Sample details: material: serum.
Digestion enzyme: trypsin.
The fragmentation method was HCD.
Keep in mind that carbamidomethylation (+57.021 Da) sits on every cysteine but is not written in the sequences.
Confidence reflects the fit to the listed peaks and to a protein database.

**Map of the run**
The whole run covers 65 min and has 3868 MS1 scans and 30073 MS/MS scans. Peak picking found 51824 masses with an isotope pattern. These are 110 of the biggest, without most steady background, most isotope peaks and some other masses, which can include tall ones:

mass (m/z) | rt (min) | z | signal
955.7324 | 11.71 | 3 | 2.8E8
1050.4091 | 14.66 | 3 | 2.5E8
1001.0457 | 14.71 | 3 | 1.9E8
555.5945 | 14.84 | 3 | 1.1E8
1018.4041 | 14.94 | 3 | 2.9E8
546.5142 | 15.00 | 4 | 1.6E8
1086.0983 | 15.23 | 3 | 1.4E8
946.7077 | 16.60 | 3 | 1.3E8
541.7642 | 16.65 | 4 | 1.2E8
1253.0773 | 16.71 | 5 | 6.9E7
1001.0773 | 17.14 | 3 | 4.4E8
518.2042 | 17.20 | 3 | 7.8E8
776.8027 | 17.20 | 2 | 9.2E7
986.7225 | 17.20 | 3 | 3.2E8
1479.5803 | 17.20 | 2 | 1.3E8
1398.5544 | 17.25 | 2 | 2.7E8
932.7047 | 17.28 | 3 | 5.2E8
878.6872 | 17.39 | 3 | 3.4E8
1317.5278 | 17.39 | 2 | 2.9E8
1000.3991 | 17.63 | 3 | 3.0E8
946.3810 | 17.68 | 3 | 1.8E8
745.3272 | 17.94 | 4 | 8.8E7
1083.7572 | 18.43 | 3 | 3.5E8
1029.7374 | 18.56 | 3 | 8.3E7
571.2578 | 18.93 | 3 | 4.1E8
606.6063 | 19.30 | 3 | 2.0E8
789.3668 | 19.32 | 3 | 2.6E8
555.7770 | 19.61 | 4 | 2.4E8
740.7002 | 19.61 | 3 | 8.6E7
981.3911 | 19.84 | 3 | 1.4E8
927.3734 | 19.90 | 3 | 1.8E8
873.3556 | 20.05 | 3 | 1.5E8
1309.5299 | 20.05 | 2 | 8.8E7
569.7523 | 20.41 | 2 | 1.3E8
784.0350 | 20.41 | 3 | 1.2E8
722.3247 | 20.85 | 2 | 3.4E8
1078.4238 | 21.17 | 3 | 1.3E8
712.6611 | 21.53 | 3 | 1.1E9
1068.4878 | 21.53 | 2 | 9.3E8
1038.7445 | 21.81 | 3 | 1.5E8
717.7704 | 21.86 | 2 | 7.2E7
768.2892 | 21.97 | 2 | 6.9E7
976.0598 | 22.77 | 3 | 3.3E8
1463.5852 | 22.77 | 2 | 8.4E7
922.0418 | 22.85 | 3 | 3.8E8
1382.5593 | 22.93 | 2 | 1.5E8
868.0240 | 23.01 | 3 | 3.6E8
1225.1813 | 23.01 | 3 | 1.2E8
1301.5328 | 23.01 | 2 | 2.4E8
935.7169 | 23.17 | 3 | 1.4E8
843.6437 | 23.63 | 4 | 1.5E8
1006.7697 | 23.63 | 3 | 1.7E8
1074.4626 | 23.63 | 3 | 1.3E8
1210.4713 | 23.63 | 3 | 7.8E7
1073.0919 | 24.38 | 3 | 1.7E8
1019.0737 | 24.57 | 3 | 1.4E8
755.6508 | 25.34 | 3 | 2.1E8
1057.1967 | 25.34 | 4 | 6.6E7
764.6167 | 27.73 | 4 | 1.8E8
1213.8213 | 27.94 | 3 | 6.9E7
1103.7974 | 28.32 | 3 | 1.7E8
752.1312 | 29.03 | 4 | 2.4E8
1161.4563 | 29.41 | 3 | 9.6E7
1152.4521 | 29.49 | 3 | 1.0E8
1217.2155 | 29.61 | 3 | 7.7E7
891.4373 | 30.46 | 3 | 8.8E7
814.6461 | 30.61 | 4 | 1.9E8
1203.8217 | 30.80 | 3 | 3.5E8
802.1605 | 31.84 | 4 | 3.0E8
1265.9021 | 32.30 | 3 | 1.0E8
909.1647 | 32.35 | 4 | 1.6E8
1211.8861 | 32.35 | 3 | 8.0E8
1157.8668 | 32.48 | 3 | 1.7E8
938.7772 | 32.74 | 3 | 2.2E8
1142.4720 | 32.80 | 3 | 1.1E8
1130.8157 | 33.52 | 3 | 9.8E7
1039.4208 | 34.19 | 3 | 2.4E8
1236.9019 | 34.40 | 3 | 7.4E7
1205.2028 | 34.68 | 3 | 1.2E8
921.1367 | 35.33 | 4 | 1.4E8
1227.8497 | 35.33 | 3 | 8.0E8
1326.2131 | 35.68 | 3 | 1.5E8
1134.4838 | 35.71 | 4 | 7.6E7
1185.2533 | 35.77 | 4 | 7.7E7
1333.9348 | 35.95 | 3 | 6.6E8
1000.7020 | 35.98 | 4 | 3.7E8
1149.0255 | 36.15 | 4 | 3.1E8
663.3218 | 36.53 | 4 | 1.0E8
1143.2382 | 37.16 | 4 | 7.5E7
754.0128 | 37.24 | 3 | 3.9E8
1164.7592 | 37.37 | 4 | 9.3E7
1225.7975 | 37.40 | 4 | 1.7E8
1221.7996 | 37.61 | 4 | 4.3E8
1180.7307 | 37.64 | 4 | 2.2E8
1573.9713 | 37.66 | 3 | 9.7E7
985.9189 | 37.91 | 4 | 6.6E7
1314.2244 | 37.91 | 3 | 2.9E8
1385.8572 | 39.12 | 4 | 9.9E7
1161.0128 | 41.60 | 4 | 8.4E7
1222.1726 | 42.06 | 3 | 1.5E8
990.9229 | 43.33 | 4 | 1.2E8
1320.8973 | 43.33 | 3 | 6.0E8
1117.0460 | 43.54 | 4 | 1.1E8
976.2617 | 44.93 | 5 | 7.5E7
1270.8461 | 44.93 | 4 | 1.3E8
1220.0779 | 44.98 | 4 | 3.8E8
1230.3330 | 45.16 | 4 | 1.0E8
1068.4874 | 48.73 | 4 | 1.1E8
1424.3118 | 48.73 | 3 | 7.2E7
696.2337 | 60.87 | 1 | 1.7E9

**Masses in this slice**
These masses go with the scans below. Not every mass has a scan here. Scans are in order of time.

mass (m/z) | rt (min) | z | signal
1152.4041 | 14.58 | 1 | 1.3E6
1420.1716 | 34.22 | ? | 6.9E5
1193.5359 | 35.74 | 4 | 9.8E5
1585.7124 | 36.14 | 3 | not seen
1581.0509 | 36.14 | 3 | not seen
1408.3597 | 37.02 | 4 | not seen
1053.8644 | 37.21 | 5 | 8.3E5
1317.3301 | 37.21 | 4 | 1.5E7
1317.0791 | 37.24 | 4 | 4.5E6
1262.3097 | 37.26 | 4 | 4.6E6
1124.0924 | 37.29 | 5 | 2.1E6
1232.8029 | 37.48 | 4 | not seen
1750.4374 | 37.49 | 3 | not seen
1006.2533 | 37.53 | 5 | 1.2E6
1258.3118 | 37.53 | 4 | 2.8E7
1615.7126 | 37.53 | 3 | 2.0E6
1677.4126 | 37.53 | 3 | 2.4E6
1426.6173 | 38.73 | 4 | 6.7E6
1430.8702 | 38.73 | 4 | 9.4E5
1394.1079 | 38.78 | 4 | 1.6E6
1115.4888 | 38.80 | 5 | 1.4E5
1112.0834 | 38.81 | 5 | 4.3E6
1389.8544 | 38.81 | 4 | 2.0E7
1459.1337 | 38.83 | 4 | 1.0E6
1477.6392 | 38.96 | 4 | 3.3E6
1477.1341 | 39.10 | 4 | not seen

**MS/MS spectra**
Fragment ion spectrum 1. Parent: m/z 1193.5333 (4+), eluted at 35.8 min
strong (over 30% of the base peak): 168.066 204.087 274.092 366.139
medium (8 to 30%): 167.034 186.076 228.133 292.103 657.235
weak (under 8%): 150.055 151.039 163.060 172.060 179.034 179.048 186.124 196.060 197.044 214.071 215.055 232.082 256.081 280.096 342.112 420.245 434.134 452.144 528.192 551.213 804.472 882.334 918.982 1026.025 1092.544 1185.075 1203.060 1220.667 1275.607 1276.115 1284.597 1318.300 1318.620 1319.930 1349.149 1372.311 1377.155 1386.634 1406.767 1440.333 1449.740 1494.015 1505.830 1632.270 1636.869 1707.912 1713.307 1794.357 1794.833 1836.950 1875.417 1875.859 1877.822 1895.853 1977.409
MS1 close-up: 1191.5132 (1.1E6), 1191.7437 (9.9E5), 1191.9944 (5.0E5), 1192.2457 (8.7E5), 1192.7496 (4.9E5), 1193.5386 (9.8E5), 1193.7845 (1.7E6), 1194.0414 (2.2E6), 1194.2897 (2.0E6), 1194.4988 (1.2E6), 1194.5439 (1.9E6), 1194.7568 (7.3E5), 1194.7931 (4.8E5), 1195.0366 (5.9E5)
Annotation: nothing assigned
Matches: not identified

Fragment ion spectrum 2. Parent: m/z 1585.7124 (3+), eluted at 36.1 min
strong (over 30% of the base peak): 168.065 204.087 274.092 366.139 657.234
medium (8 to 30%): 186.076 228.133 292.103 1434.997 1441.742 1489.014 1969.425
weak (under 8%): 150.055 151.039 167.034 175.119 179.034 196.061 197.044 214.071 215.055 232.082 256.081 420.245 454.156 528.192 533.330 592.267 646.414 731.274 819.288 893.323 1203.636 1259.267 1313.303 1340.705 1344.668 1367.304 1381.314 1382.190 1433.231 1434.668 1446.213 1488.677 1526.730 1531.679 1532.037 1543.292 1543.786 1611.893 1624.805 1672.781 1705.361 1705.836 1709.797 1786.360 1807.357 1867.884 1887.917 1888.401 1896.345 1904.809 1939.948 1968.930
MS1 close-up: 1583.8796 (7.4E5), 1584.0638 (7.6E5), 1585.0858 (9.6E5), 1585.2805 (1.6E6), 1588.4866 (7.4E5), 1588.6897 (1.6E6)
Annotation: y4 (420.245), y5 +L (533.330), y6 +L (646.414), y10 (1203.636), b5 (592.267), ox HexNAc-2H2O (168.065), ox HexNAc-H2O (186.076), ox HexNAc (204.087), ox NeuAc-H2O (274.092), ox NeuAc (292.103), ox HexHexNAc (366.139), ox Hex2HexNAc (528.192), ox HexHexNAcNeuAc (657.234), Y1(2+) (1441.742), Y2(2+) (1543.292), Y5(2+) (1786.360), int(NL) (228.133), Y2(2+) isotope (1543.786)
Matches: {"MVSHHN(HexNAc4Hex6NeuAc1)LTTGATLINEQWLLTTAK": 0.90}

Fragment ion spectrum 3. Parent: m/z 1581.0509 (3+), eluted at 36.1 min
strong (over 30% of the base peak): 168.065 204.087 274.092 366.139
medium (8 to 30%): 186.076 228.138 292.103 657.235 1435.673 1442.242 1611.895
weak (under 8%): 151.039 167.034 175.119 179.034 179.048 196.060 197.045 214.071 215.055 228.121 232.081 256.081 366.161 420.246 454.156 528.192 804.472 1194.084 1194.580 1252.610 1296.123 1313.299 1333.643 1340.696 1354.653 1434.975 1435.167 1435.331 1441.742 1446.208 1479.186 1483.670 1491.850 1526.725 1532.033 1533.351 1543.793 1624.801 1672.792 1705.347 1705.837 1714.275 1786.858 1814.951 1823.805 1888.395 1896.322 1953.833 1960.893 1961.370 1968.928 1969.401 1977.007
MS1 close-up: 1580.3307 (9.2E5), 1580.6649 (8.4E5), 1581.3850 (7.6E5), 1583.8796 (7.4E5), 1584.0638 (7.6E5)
Annotation: nothing assigned
Matches: none found

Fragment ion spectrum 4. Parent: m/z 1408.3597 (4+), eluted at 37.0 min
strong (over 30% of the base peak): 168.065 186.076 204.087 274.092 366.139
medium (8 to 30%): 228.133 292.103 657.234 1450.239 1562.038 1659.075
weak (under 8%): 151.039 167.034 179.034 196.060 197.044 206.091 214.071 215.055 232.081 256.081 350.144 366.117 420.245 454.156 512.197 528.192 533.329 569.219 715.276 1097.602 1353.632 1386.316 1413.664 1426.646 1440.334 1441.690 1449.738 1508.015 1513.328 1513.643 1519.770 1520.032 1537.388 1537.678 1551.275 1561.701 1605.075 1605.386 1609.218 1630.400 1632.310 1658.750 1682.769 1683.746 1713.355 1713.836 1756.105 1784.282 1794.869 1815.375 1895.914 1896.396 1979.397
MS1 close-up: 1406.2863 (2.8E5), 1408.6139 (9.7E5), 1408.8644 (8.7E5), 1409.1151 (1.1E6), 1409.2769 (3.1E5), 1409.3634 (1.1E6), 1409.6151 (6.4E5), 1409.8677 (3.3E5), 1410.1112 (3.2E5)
Annotation: nothing assigned
Matches: none found

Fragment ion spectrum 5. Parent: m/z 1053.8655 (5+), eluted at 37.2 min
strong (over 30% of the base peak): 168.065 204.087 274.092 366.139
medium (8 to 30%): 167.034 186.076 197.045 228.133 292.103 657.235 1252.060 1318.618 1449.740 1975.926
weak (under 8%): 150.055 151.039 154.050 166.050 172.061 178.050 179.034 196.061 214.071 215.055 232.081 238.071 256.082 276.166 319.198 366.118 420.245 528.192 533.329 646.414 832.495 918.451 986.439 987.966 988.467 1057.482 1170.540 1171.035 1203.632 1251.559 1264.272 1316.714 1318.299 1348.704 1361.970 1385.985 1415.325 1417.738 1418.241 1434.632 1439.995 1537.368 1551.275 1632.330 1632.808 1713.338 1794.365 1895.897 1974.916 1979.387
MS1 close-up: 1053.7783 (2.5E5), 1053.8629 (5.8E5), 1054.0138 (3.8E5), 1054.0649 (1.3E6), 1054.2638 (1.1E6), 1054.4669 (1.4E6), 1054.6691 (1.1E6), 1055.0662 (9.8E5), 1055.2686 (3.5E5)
Annotation: y3 +TAK (319.198), y4 +T (420.245), y5 +L (533.329), y6 +L (646.414), y7 +W (832.495), y10 +NEQ (1203.632), y11 +I (1316.714), ox HexNAc-2H2O (168.065), ox HexNAc-H2O (186.076), ox HexNAc (204.087), ox NeuAc-H2O (274.092), ox NeuAc (292.103), ox HexHexNAc (366.139), ox Hex2HexNAc (528.192), ox HexHexNAcNeuAc (657.235), Y1(2+) (1449.740), Y2(2+) (1551.275), Y4(2+) (1713.338), Y5(2+) (1794.365), int(NL) (228.133)
Matches: {"M(ox)VSHHN(HexNAc5Hex6NeuAc2)LTTGATLINEQWLLTTAK": 0.90}

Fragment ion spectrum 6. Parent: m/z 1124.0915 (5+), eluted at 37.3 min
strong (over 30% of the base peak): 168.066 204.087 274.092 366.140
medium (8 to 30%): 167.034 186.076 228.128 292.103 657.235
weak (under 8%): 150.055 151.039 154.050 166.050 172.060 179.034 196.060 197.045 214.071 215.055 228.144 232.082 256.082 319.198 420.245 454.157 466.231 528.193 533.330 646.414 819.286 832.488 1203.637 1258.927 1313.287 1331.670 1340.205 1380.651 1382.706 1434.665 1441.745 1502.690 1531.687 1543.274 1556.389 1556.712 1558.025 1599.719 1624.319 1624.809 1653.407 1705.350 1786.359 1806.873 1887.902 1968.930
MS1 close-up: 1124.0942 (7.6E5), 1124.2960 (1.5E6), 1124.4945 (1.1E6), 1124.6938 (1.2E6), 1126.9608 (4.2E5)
Annotation: y3 +TAK (319.198), y4 +T (420.245), y5 +L (533.330), y6 +L (646.414), y7 +W (832.488), y10 +NEQ (1203.637), ox HexNAc-2H2O (168.066), ox HexNAc-H2O (186.076), ox HexNAc (204.087), ox NeuAc-H2O (274.092), ox NeuAc (292.103), ox HexHexNAc (366.140), ox Hex2HexNAc (528.193), ox HexHexNAcNeuAc (657.235), Y0(2+) (1340.205), Y1(2+) (1441.745), Y2(2+) (1543.274), Y3(2+) (1624.319), Y5(2+) (1786.359), Y3(2+) isotope (1624.809)
Matches: {"MVSHHN(HexNAc6Hex7NeuAc2)LTTGATLINEQWLLTTAK via the M+2 peak": 0.90}

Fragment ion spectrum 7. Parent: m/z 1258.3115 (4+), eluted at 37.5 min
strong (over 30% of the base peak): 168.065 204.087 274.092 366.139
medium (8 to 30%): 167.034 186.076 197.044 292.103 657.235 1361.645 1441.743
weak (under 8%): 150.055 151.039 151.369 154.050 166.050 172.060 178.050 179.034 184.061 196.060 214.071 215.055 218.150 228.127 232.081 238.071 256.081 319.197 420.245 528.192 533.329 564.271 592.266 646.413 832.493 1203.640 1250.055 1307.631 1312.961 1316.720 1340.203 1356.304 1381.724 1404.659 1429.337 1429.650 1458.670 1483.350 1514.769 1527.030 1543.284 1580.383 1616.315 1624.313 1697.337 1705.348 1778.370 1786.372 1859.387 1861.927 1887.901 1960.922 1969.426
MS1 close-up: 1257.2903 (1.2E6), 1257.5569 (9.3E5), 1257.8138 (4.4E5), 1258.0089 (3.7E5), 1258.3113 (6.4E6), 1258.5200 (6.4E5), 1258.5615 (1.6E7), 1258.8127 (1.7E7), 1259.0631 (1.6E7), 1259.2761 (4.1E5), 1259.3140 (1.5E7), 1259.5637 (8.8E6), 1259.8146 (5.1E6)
Annotation: y2 +AK (218.150), y3 +T (319.197), y4 +T (420.245), y5 +L (533.329), y6 +L (646.413), y7 +W (832.493), y10 +NEQ (1203.640), y11 +I (1316.720), b5 (592.266), a5 (564.271), ox HexNAc-2H2O (168.065), ox HexNAc-H2O (186.076), ox HexNAc (204.087), ox NeuAc-H2O (274.092), ox NeuAc (292.103), ox HexHexNAc (366.139), ox Hex2HexNAc (528.192), ox HexHexNAcNeuAc (657.235), Y0(2+) (1340.203), Y1(2+) (1441.743), Y1+Fuc(2+) (1514.769), Y2(2+) (1543.284), Y2+Fuc(2+) (1616.315), Y3(2+) (1624.313), Y5(2+) (1786.372)
Matches: {"MVSHHN(HexNAc4Hex5Fuc1NeuAc2)LTTGATLINEQWLLTTAK": 0.90}

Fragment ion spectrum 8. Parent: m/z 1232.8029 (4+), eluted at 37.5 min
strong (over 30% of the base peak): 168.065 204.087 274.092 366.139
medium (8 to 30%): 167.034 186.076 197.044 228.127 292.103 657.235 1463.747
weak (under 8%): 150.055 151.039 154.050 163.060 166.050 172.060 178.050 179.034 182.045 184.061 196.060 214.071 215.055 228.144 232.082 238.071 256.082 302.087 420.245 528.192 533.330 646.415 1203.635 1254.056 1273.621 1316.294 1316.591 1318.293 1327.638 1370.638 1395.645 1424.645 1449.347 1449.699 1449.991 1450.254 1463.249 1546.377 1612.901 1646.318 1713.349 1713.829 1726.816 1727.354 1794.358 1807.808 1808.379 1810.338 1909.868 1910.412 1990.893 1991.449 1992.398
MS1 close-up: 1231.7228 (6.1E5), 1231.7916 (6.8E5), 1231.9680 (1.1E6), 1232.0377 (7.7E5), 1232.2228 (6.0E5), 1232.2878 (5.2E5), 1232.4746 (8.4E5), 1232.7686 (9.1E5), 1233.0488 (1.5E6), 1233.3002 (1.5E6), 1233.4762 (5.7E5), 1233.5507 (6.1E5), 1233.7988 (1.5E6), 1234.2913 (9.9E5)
Annotation: nothing assigned
Matches: unidentified

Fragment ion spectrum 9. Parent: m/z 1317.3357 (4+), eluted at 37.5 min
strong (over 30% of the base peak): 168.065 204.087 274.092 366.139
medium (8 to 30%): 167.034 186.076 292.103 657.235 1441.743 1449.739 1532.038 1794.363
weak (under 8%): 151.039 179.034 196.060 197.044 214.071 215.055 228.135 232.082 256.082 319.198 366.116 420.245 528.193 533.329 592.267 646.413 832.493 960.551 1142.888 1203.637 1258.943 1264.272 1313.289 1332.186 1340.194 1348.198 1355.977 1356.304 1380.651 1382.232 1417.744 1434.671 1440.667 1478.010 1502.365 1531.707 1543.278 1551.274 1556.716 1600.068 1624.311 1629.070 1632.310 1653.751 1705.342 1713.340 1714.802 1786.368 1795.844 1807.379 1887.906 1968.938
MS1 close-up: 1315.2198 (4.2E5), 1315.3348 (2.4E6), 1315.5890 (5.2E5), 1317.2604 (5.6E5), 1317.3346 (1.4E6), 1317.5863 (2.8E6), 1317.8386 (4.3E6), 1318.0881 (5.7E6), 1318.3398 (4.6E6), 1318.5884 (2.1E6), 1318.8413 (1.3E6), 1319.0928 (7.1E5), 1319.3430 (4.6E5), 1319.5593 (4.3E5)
Annotation: y3 +TAK (319.198), y4 +T (420.245), y5 +L (533.329), y6 +L (646.413), y7 +W (832.493), y8 +Q (960.551), y10 +NE (1203.637), b5 (592.267), ox HexNAc-2H2O (168.065), ox HexNAc-H2O (186.076), ox HexNAc (204.087), ox NeuAc-H2O (274.092), ox NeuAc (292.103), ox HexHexNAc (366.139), ox Hex2HexNAc (528.193), ox HexHexNAcNeuAc (657.235), Y0(2+) (1340.194), Y1(2+) (1441.743), Y2(2+) (1543.278), Y3(2+) (1624.311), Y4(2+) (1705.342), Y5(2+) (1786.368), int(NL) (228.135)
Matches: {"MVSHHNLTTGATLINEQWLLTTAK plus an N-glycan near 2587 Da; its composition is open": 0.90}

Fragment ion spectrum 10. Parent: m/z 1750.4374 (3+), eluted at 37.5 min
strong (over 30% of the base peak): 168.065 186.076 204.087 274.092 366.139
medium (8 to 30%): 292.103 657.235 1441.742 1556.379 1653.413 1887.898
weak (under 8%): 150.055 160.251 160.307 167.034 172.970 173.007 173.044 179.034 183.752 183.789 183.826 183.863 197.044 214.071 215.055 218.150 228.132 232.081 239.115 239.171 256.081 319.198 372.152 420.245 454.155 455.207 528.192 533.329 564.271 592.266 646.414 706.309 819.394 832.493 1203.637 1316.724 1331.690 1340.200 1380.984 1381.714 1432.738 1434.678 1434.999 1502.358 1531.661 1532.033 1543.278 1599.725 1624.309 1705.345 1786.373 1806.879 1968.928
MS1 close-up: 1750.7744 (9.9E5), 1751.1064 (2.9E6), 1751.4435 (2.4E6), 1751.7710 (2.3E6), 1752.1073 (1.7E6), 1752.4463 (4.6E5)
Annotation: y2 +AK (218.150), y3 +T (319.198), y4 +T (420.245), y5 +L (533.329), y6 +L (646.414), y7 +W (832.493), y10 +NEQ (1203.637), y11 +I (1316.724), b4 (455.207), b5 +H (592.266), b6 +N (706.309), b7 +L (819.394), a5 (564.271), ox HexNAc-2H2O (168.065), ox HexNAc-H2O (186.076), ox HexNAc (204.087), ox NeuAc-H2O (274.092), ox NeuAc (292.103), ox HexHexNAc (366.139), ox Hex2HexNAc (528.192), ox HexHexNAcNeuAc (657.235), Y0(2+) (1340.200), Y1(2+) (1441.742), Y2(2+) (1543.278), Y3(2+) (1624.309), Y4(2+) (1705.345), Y5(2+) (1786.373), int(NL) (228.132), int(NEQ) (372.152)
Matches: {"MVSHHN(HexNAc5Hex6NeuAc2)LTTGATLINEQWLLTTAK": 0.90}

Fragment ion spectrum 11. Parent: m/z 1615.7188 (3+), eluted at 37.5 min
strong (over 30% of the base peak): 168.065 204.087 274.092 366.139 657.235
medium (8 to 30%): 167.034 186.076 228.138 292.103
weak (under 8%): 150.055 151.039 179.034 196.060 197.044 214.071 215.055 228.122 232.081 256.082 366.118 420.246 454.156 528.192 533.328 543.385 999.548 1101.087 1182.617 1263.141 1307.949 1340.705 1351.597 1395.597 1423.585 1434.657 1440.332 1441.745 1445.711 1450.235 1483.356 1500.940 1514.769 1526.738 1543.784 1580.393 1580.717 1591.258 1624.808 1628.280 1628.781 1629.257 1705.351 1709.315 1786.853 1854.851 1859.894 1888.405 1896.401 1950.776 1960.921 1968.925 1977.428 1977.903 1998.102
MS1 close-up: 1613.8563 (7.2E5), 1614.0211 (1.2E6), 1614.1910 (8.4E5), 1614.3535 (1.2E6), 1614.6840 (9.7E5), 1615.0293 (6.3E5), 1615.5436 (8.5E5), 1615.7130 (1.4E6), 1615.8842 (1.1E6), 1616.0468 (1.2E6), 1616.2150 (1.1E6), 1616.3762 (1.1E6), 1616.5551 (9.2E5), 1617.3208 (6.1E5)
Annotation: nothing assigned
Matches: unknown

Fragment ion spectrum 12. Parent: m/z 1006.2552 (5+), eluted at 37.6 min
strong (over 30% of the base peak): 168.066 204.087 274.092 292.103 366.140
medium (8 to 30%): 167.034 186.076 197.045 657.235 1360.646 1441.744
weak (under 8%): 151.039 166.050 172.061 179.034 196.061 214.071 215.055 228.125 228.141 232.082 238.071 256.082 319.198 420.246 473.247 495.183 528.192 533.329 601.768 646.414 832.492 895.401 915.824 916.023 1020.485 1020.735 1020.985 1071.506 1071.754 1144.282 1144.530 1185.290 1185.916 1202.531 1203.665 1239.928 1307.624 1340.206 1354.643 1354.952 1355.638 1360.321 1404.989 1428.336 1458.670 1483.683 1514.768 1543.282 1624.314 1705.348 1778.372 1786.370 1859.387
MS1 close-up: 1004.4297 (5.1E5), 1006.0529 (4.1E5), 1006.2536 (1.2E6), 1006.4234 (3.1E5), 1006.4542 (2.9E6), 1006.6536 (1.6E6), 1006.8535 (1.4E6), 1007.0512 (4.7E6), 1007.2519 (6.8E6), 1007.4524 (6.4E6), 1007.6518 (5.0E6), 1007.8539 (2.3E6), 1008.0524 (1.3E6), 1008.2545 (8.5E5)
Annotation: y3 +TAK (319.198), y4 +T (420.246), y5 +L (533.329), y6 +L (646.414), y7 +W (832.492), ox HexNAc-2H2O (168.066), ox HexNAc-H2O (186.076), ox HexNAc (204.087), ox HexHexNAc (366.140), ox Hex2HexNAc (528.192), Y0(2+) (1340.206), Y1(2+) (1441.744), Y1+Fuc(2+) (1514.768), Y2(2+) (1543.282), Y3(2+) (1624.314), Y4(2+) (1705.348), Y5(2+) (1786.370)
Matches: {"MVSHHNLTTGATLINEQWLLTTAK with an N-glycan of about 2346 Da, composition not settled, taking the precursor as the M+2 isotope peak": 0.90}

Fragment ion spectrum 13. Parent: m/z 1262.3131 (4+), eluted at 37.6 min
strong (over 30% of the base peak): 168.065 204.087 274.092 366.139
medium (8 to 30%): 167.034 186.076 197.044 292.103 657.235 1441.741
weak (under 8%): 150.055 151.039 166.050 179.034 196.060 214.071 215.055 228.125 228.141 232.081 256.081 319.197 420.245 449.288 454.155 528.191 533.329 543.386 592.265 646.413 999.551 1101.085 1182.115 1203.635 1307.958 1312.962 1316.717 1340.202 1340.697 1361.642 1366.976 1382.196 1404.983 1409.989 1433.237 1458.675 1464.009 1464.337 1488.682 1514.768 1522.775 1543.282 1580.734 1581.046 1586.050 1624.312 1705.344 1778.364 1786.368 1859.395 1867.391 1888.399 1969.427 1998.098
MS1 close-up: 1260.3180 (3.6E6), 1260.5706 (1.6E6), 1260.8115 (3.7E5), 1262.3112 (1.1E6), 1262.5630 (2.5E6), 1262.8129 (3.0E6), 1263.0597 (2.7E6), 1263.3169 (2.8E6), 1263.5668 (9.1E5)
Annotation: y3 +TAK (319.197), y4 +T (420.245), y5 +L (533.329), y6 +L (646.413), y10 (1203.635), y11 +I (1316.717), b5 (592.265), ox HexNAc-2H2O (168.065), ox HexNAc-H2O (186.076), ox HexNAc (204.087), ox NeuAc-H2O (274.092), ox NeuAc (292.103), ox HexHexNAc (366.139), ox Hex2HexNAc (528.191), ox HexHexNAcNeuAc (657.235), Y0(2+) (1340.202), Y1(2+) (1441.741), Y2(2+) (1543.282), Y3(2+) (1624.312), Y4(2+) (1705.344), Y5(2+) (1786.368), Y0(2+) isotope (1340.697)
Matches: {"MVSHHNLTTGATLINEQWLLTTAK carrying about 2367 Da of N-glycan of unsettled composition": 0.90}

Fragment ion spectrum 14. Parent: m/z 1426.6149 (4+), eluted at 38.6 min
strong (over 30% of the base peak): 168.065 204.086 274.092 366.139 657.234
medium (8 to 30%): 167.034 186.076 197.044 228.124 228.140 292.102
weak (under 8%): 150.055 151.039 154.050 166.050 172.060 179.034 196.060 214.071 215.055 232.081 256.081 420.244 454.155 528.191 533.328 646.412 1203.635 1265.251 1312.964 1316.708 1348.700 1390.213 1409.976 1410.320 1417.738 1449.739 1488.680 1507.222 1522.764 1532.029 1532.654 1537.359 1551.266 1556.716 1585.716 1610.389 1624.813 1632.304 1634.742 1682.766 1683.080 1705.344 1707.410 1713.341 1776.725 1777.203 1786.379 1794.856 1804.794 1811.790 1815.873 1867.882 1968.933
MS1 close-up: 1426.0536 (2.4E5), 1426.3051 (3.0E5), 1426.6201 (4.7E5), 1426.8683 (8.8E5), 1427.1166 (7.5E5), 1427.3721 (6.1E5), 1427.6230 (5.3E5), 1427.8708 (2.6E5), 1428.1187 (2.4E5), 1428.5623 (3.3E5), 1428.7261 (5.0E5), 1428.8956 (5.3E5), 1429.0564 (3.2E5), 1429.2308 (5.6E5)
Annotation: y4 (420.244), y5 +L (533.328), y6 +L (646.412), y10 (1203.635), y11 +I (1316.708), ox HexNAc-2H2O (168.065), ox HexNAc-H2O (186.076), ox HexNAc (204.086), ox NeuAc-H2O (274.092), ox NeuAc (292.102), ox HexHexNAc (366.139), ox Hex2HexNAc (528.191), ox HexHexNAcNeuAc (657.234), Y1(2+) (1449.739), Y1+Fuc(2+) (1522.764), Y2(2+) (1551.266), Y3(2+) (1632.304)
Matches: {"M(ox)VSHHN(HexNAc5Hex6Fuc1NeuAc3)LTTGATLINEQWLLTTAK via the M+1 peak": 0.90}

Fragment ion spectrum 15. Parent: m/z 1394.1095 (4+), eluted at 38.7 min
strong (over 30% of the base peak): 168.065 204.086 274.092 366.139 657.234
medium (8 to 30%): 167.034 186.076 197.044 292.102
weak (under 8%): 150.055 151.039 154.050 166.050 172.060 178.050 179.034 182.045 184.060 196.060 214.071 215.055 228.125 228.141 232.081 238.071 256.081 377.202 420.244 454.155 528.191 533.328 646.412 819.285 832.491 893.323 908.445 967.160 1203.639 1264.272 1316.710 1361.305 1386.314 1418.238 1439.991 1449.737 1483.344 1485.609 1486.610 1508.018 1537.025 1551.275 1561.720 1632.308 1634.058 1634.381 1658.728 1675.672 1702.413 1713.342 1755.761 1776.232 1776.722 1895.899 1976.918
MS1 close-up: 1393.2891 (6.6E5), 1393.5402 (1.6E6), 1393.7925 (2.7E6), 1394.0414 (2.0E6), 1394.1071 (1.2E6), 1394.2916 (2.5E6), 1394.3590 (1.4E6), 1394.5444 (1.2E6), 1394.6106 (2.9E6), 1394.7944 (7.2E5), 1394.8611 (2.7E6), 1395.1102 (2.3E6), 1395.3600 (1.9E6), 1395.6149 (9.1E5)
Annotation: y4 (420.244), y5 +L (533.328), y6 +L (646.412), y7 +W (832.491), y10 +NEQ (1203.639), y11 +I (1316.710), ox HexNAc-2H2O (168.065), ox HexNAc-H2O (186.076), ox HexNAc (204.086), ox NeuAc-H2O (274.092), ox NeuAc (292.102), ox HexHexNAc (366.139), ox Hex2HexNAc (528.191), ox HexHexNAcNeuAc (657.234), Y1(2+) (1449.737), Y2(2+) (1551.275), Y3(2+) (1632.308)
Matches: {"M(ox)VSHHNLTTGATLINEQWLLTTAK plus an N-glycan near 2878 Da; its composition is open": 0.90}

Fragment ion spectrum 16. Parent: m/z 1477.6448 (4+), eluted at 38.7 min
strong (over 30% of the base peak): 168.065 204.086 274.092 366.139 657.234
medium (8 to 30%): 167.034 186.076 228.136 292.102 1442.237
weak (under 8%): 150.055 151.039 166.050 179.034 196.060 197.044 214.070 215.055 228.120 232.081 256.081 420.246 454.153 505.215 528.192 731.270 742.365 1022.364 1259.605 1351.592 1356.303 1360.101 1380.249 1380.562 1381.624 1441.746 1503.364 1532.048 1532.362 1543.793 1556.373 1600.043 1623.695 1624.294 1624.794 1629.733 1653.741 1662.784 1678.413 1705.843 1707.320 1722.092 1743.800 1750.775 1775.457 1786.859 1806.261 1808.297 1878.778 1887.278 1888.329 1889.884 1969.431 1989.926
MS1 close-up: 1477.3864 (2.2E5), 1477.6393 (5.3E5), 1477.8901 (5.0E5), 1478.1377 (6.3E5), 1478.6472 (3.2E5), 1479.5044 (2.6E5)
Annotation: nothing assigned
Matches: no peptide assigned

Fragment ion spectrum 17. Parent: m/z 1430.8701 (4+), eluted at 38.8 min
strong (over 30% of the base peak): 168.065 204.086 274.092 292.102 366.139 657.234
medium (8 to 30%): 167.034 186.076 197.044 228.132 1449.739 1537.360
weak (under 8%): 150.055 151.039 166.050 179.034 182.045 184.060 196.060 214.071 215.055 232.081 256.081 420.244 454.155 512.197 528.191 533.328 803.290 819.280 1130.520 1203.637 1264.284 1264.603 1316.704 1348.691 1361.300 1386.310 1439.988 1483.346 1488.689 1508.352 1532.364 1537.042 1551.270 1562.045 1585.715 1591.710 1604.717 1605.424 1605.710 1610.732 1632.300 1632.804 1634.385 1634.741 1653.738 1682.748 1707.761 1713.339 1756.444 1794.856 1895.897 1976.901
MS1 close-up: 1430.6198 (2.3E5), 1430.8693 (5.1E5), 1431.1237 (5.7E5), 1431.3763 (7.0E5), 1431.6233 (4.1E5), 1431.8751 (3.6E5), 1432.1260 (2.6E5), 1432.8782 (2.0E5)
Annotation: nothing assigned
Matches: no confident match

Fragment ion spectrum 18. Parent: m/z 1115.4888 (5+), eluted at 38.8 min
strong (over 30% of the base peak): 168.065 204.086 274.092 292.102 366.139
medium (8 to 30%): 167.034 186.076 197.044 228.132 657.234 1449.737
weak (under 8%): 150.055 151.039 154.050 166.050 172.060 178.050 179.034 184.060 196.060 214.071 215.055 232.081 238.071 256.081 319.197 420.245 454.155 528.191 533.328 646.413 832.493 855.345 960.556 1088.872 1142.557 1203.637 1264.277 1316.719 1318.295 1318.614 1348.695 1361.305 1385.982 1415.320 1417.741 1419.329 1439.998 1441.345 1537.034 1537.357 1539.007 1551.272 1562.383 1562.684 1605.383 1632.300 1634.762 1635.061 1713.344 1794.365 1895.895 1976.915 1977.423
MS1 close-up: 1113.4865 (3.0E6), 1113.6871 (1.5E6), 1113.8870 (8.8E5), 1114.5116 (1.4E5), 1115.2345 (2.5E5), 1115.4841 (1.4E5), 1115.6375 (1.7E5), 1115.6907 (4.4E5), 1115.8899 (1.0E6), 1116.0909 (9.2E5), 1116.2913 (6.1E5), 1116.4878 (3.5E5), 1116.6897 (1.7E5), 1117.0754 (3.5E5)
Annotation: y3 +TAK (319.197), y4 +T (420.245), y5 +L (533.328), y6 +L (646.413), y7 +W (832.493), y8 +Q (960.556), y10 +NE (1203.637), y11 +I (1316.719), ox HexNAc-2H2O (168.065), ox HexNAc-H2O (186.076), ox HexNAc (204.086), ox NeuAc-H2O (274.092), ox NeuAc (292.102), ox HexHexNAc (366.139), ox Hex2HexNAc (528.191), ox HexHexNAcNeuAc (657.234), Y4(3+) (1142.557), Y1(2+) (1449.737), Y2(2+) (1551.272), Y3(2+) (1632.300), Y5(2+) (1794.365), int(NL) (228.132)
Matches: {"M(ox)VSHHNLTTGATLINEQWLLTTAK plus an N-glycan near 2878 Da; its composition is open": 0.90}

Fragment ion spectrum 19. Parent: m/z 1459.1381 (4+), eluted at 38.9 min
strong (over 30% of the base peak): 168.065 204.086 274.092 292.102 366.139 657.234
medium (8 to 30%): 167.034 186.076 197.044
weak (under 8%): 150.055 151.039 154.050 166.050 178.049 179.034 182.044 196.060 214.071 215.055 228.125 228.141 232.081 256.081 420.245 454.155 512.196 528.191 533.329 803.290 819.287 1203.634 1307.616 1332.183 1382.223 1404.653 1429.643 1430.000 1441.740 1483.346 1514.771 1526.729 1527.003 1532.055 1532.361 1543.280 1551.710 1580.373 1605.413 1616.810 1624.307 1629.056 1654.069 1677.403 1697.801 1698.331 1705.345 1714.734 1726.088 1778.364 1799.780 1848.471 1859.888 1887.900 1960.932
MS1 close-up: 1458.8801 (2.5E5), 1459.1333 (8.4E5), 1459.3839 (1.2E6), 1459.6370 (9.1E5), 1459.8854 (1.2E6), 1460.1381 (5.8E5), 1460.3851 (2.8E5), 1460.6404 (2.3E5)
Annotation: nothing assigned
Matches: no reliable match

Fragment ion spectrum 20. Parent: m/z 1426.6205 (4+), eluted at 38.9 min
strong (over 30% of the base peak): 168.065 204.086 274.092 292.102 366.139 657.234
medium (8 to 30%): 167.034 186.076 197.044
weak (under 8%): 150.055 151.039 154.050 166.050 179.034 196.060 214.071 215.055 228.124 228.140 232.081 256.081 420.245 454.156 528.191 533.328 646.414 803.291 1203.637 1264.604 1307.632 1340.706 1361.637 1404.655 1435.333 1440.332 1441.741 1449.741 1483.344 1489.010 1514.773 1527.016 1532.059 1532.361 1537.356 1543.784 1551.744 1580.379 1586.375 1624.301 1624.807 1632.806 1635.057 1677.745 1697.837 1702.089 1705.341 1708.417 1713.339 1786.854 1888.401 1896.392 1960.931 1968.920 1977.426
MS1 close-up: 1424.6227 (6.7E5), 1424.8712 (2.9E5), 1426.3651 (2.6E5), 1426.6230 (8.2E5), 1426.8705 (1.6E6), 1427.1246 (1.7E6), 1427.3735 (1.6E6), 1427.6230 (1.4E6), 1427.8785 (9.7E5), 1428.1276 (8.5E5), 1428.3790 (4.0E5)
Annotation: nothing assigned
Matches: no peptide assigned

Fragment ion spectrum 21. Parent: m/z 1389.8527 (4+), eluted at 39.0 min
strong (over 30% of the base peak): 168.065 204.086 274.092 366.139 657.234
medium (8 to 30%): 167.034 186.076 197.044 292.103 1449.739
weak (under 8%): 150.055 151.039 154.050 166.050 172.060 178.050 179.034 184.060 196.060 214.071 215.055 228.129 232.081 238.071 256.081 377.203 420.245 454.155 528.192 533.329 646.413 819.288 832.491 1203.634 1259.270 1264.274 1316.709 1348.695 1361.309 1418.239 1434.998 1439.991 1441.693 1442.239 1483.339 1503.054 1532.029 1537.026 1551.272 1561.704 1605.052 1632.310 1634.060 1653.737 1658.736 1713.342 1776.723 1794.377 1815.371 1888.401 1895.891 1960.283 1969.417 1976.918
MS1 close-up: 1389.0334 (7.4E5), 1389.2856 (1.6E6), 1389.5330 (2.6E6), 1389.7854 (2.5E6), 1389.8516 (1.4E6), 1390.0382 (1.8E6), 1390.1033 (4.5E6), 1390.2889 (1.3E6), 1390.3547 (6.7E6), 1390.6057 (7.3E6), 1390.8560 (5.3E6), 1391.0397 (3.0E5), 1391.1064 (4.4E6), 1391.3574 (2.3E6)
Annotation: y4 (420.245), y5 +L (533.329), y6 +L (646.413), y7 +W (832.491), y10 +NEQ (1203.634), y11 +I (1316.709), ox HexNAc-2H2O (168.065), ox HexNAc-H2O (186.076), ox HexNAc (204.086), ox NeuAc-H2O (274.092), ox NeuAc (292.103), ox HexHexNAc (366.139), ox Hex2HexNAc (528.192), ox HexHexNAcNeuAc (657.234), Y1(2+) (1449.739), Y2(2+) (1551.272), Y3(2+) (1632.310), Y4(2+) (1713.342)
Matches: {"M(ox)VSHHN(HexNAc5Hex6NeuAc3)LTTGATLINEQWLLTTAK": 0.90}

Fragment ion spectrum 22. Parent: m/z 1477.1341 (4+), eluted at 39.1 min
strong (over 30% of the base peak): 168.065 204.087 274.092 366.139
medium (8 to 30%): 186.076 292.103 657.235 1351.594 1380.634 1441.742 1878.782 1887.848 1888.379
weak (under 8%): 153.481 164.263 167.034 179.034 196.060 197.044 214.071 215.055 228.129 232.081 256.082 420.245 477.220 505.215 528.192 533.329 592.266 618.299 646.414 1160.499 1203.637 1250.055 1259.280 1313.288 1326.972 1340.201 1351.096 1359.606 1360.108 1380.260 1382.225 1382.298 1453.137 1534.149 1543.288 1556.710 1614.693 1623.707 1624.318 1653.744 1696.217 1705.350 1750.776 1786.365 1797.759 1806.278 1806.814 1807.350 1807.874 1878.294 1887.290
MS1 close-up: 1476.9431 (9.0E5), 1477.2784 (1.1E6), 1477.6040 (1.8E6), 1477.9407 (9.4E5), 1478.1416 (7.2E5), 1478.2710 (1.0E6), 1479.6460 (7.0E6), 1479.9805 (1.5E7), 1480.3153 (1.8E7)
Annotation: y4 (420.245), y5 +L (533.329), y6 +L (646.414), y10 (1203.637), b5 (592.266), ox HexNAc-2H2O (168.065), ox HexNAc-H2O (186.076), ox HexNAc (204.087), ox NeuAc-H2O (274.092), ox NeuAc (292.103), ox HexHexNAc (366.139), ox Hex2HexNAc (528.192), ox HexHexNAcNeuAc (657.235), Y0(2+) (1340.201), Y1(2+) (1441.742), Y2(2+) (1543.288), Y3(2+) (1624.318), Y5(2+) (1786.365)
Matches: {"MVSHHN(HexNAc6Hex7NeuAc3)LTTGATLINEQWLLTTAK": 0.90}

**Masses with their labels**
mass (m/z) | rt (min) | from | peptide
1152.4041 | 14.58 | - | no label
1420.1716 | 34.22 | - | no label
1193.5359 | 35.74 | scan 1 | no label
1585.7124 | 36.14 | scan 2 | MVSHHN(HexNAc4Hex6NeuAc1)LTTGATLINEQWLLTTAK
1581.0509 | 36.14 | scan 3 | no label
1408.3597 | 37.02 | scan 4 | no label
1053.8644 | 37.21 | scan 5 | M(ox)VSHHN(HexNAc5Hex6NeuAc2)LTTGATLINEQWLLTTAK
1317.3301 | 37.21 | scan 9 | MVSHHNLTTGATLINEQWLLTTAK, glycosylated (about 2587 Da of glycan, composition uncertain)
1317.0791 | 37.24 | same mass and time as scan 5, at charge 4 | M(ox)VSHHN(HexNAc5Hex6NeuAc2)LTTGATLINEQWLLTTAK
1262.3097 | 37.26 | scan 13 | MVSHHNLTTGATLINEQWLLTTAK carrying about 2367 Da of N-glycan of unsettled composition
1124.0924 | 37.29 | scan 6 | MVSHHN(HexNAc6Hex7NeuAc2)LTTGATLINEQWLLTTAK via the M+2 peak
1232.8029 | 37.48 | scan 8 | no label
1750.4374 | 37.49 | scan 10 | MVSHHN(HexNAc5Hex6NeuAc2)LTTGATLINEQWLLTTAK
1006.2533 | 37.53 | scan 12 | MVSHHNLTTGATLINEQWLLTTAK carrying about 2346 Da of N-glycan of unsettled composition, taking the precursor as the M+2 isotope peak
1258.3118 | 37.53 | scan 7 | MVSHHN(HexNAc4Hex5Fuc1NeuAc2)LTTGATLINEQWLLTTAK
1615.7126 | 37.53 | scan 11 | no label
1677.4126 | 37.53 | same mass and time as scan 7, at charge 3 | MVSHHN(HexNAc4Hex5Fuc1NeuAc2)LTTGATLINEQWLLTTAK
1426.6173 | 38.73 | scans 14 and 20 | M(ox)VSHHN(HexNAc5Hex6Fuc1NeuAc3)LTTGATLINEQWLLTTAK via the M+1 peak
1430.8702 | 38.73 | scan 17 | no label
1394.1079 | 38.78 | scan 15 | M(ox)VSHHNLTTGATLINEQWLLTTAK carrying about 2878 Da of N-glycan of unsettled composition
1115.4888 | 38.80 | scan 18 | M(ox)VSHHNLTTGATLINEQWLLTTAK with an N-glycan of about 2878 Da, composition not settled
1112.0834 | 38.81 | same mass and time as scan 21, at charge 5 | M(ox)VSHHN(HexNAc5Hex6NeuAc3)LTTGATLINEQWLLTTAK
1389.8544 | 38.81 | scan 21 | M(ox)VSHHN(HexNAc5Hex6NeuAc3)LTTGATLINEQWLLTTAK
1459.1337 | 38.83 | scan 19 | no label
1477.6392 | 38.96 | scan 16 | no label
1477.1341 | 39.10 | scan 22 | MVSHHN(HexNAc6Hex7NeuAc3)LTTGATLINEQWLLTTAK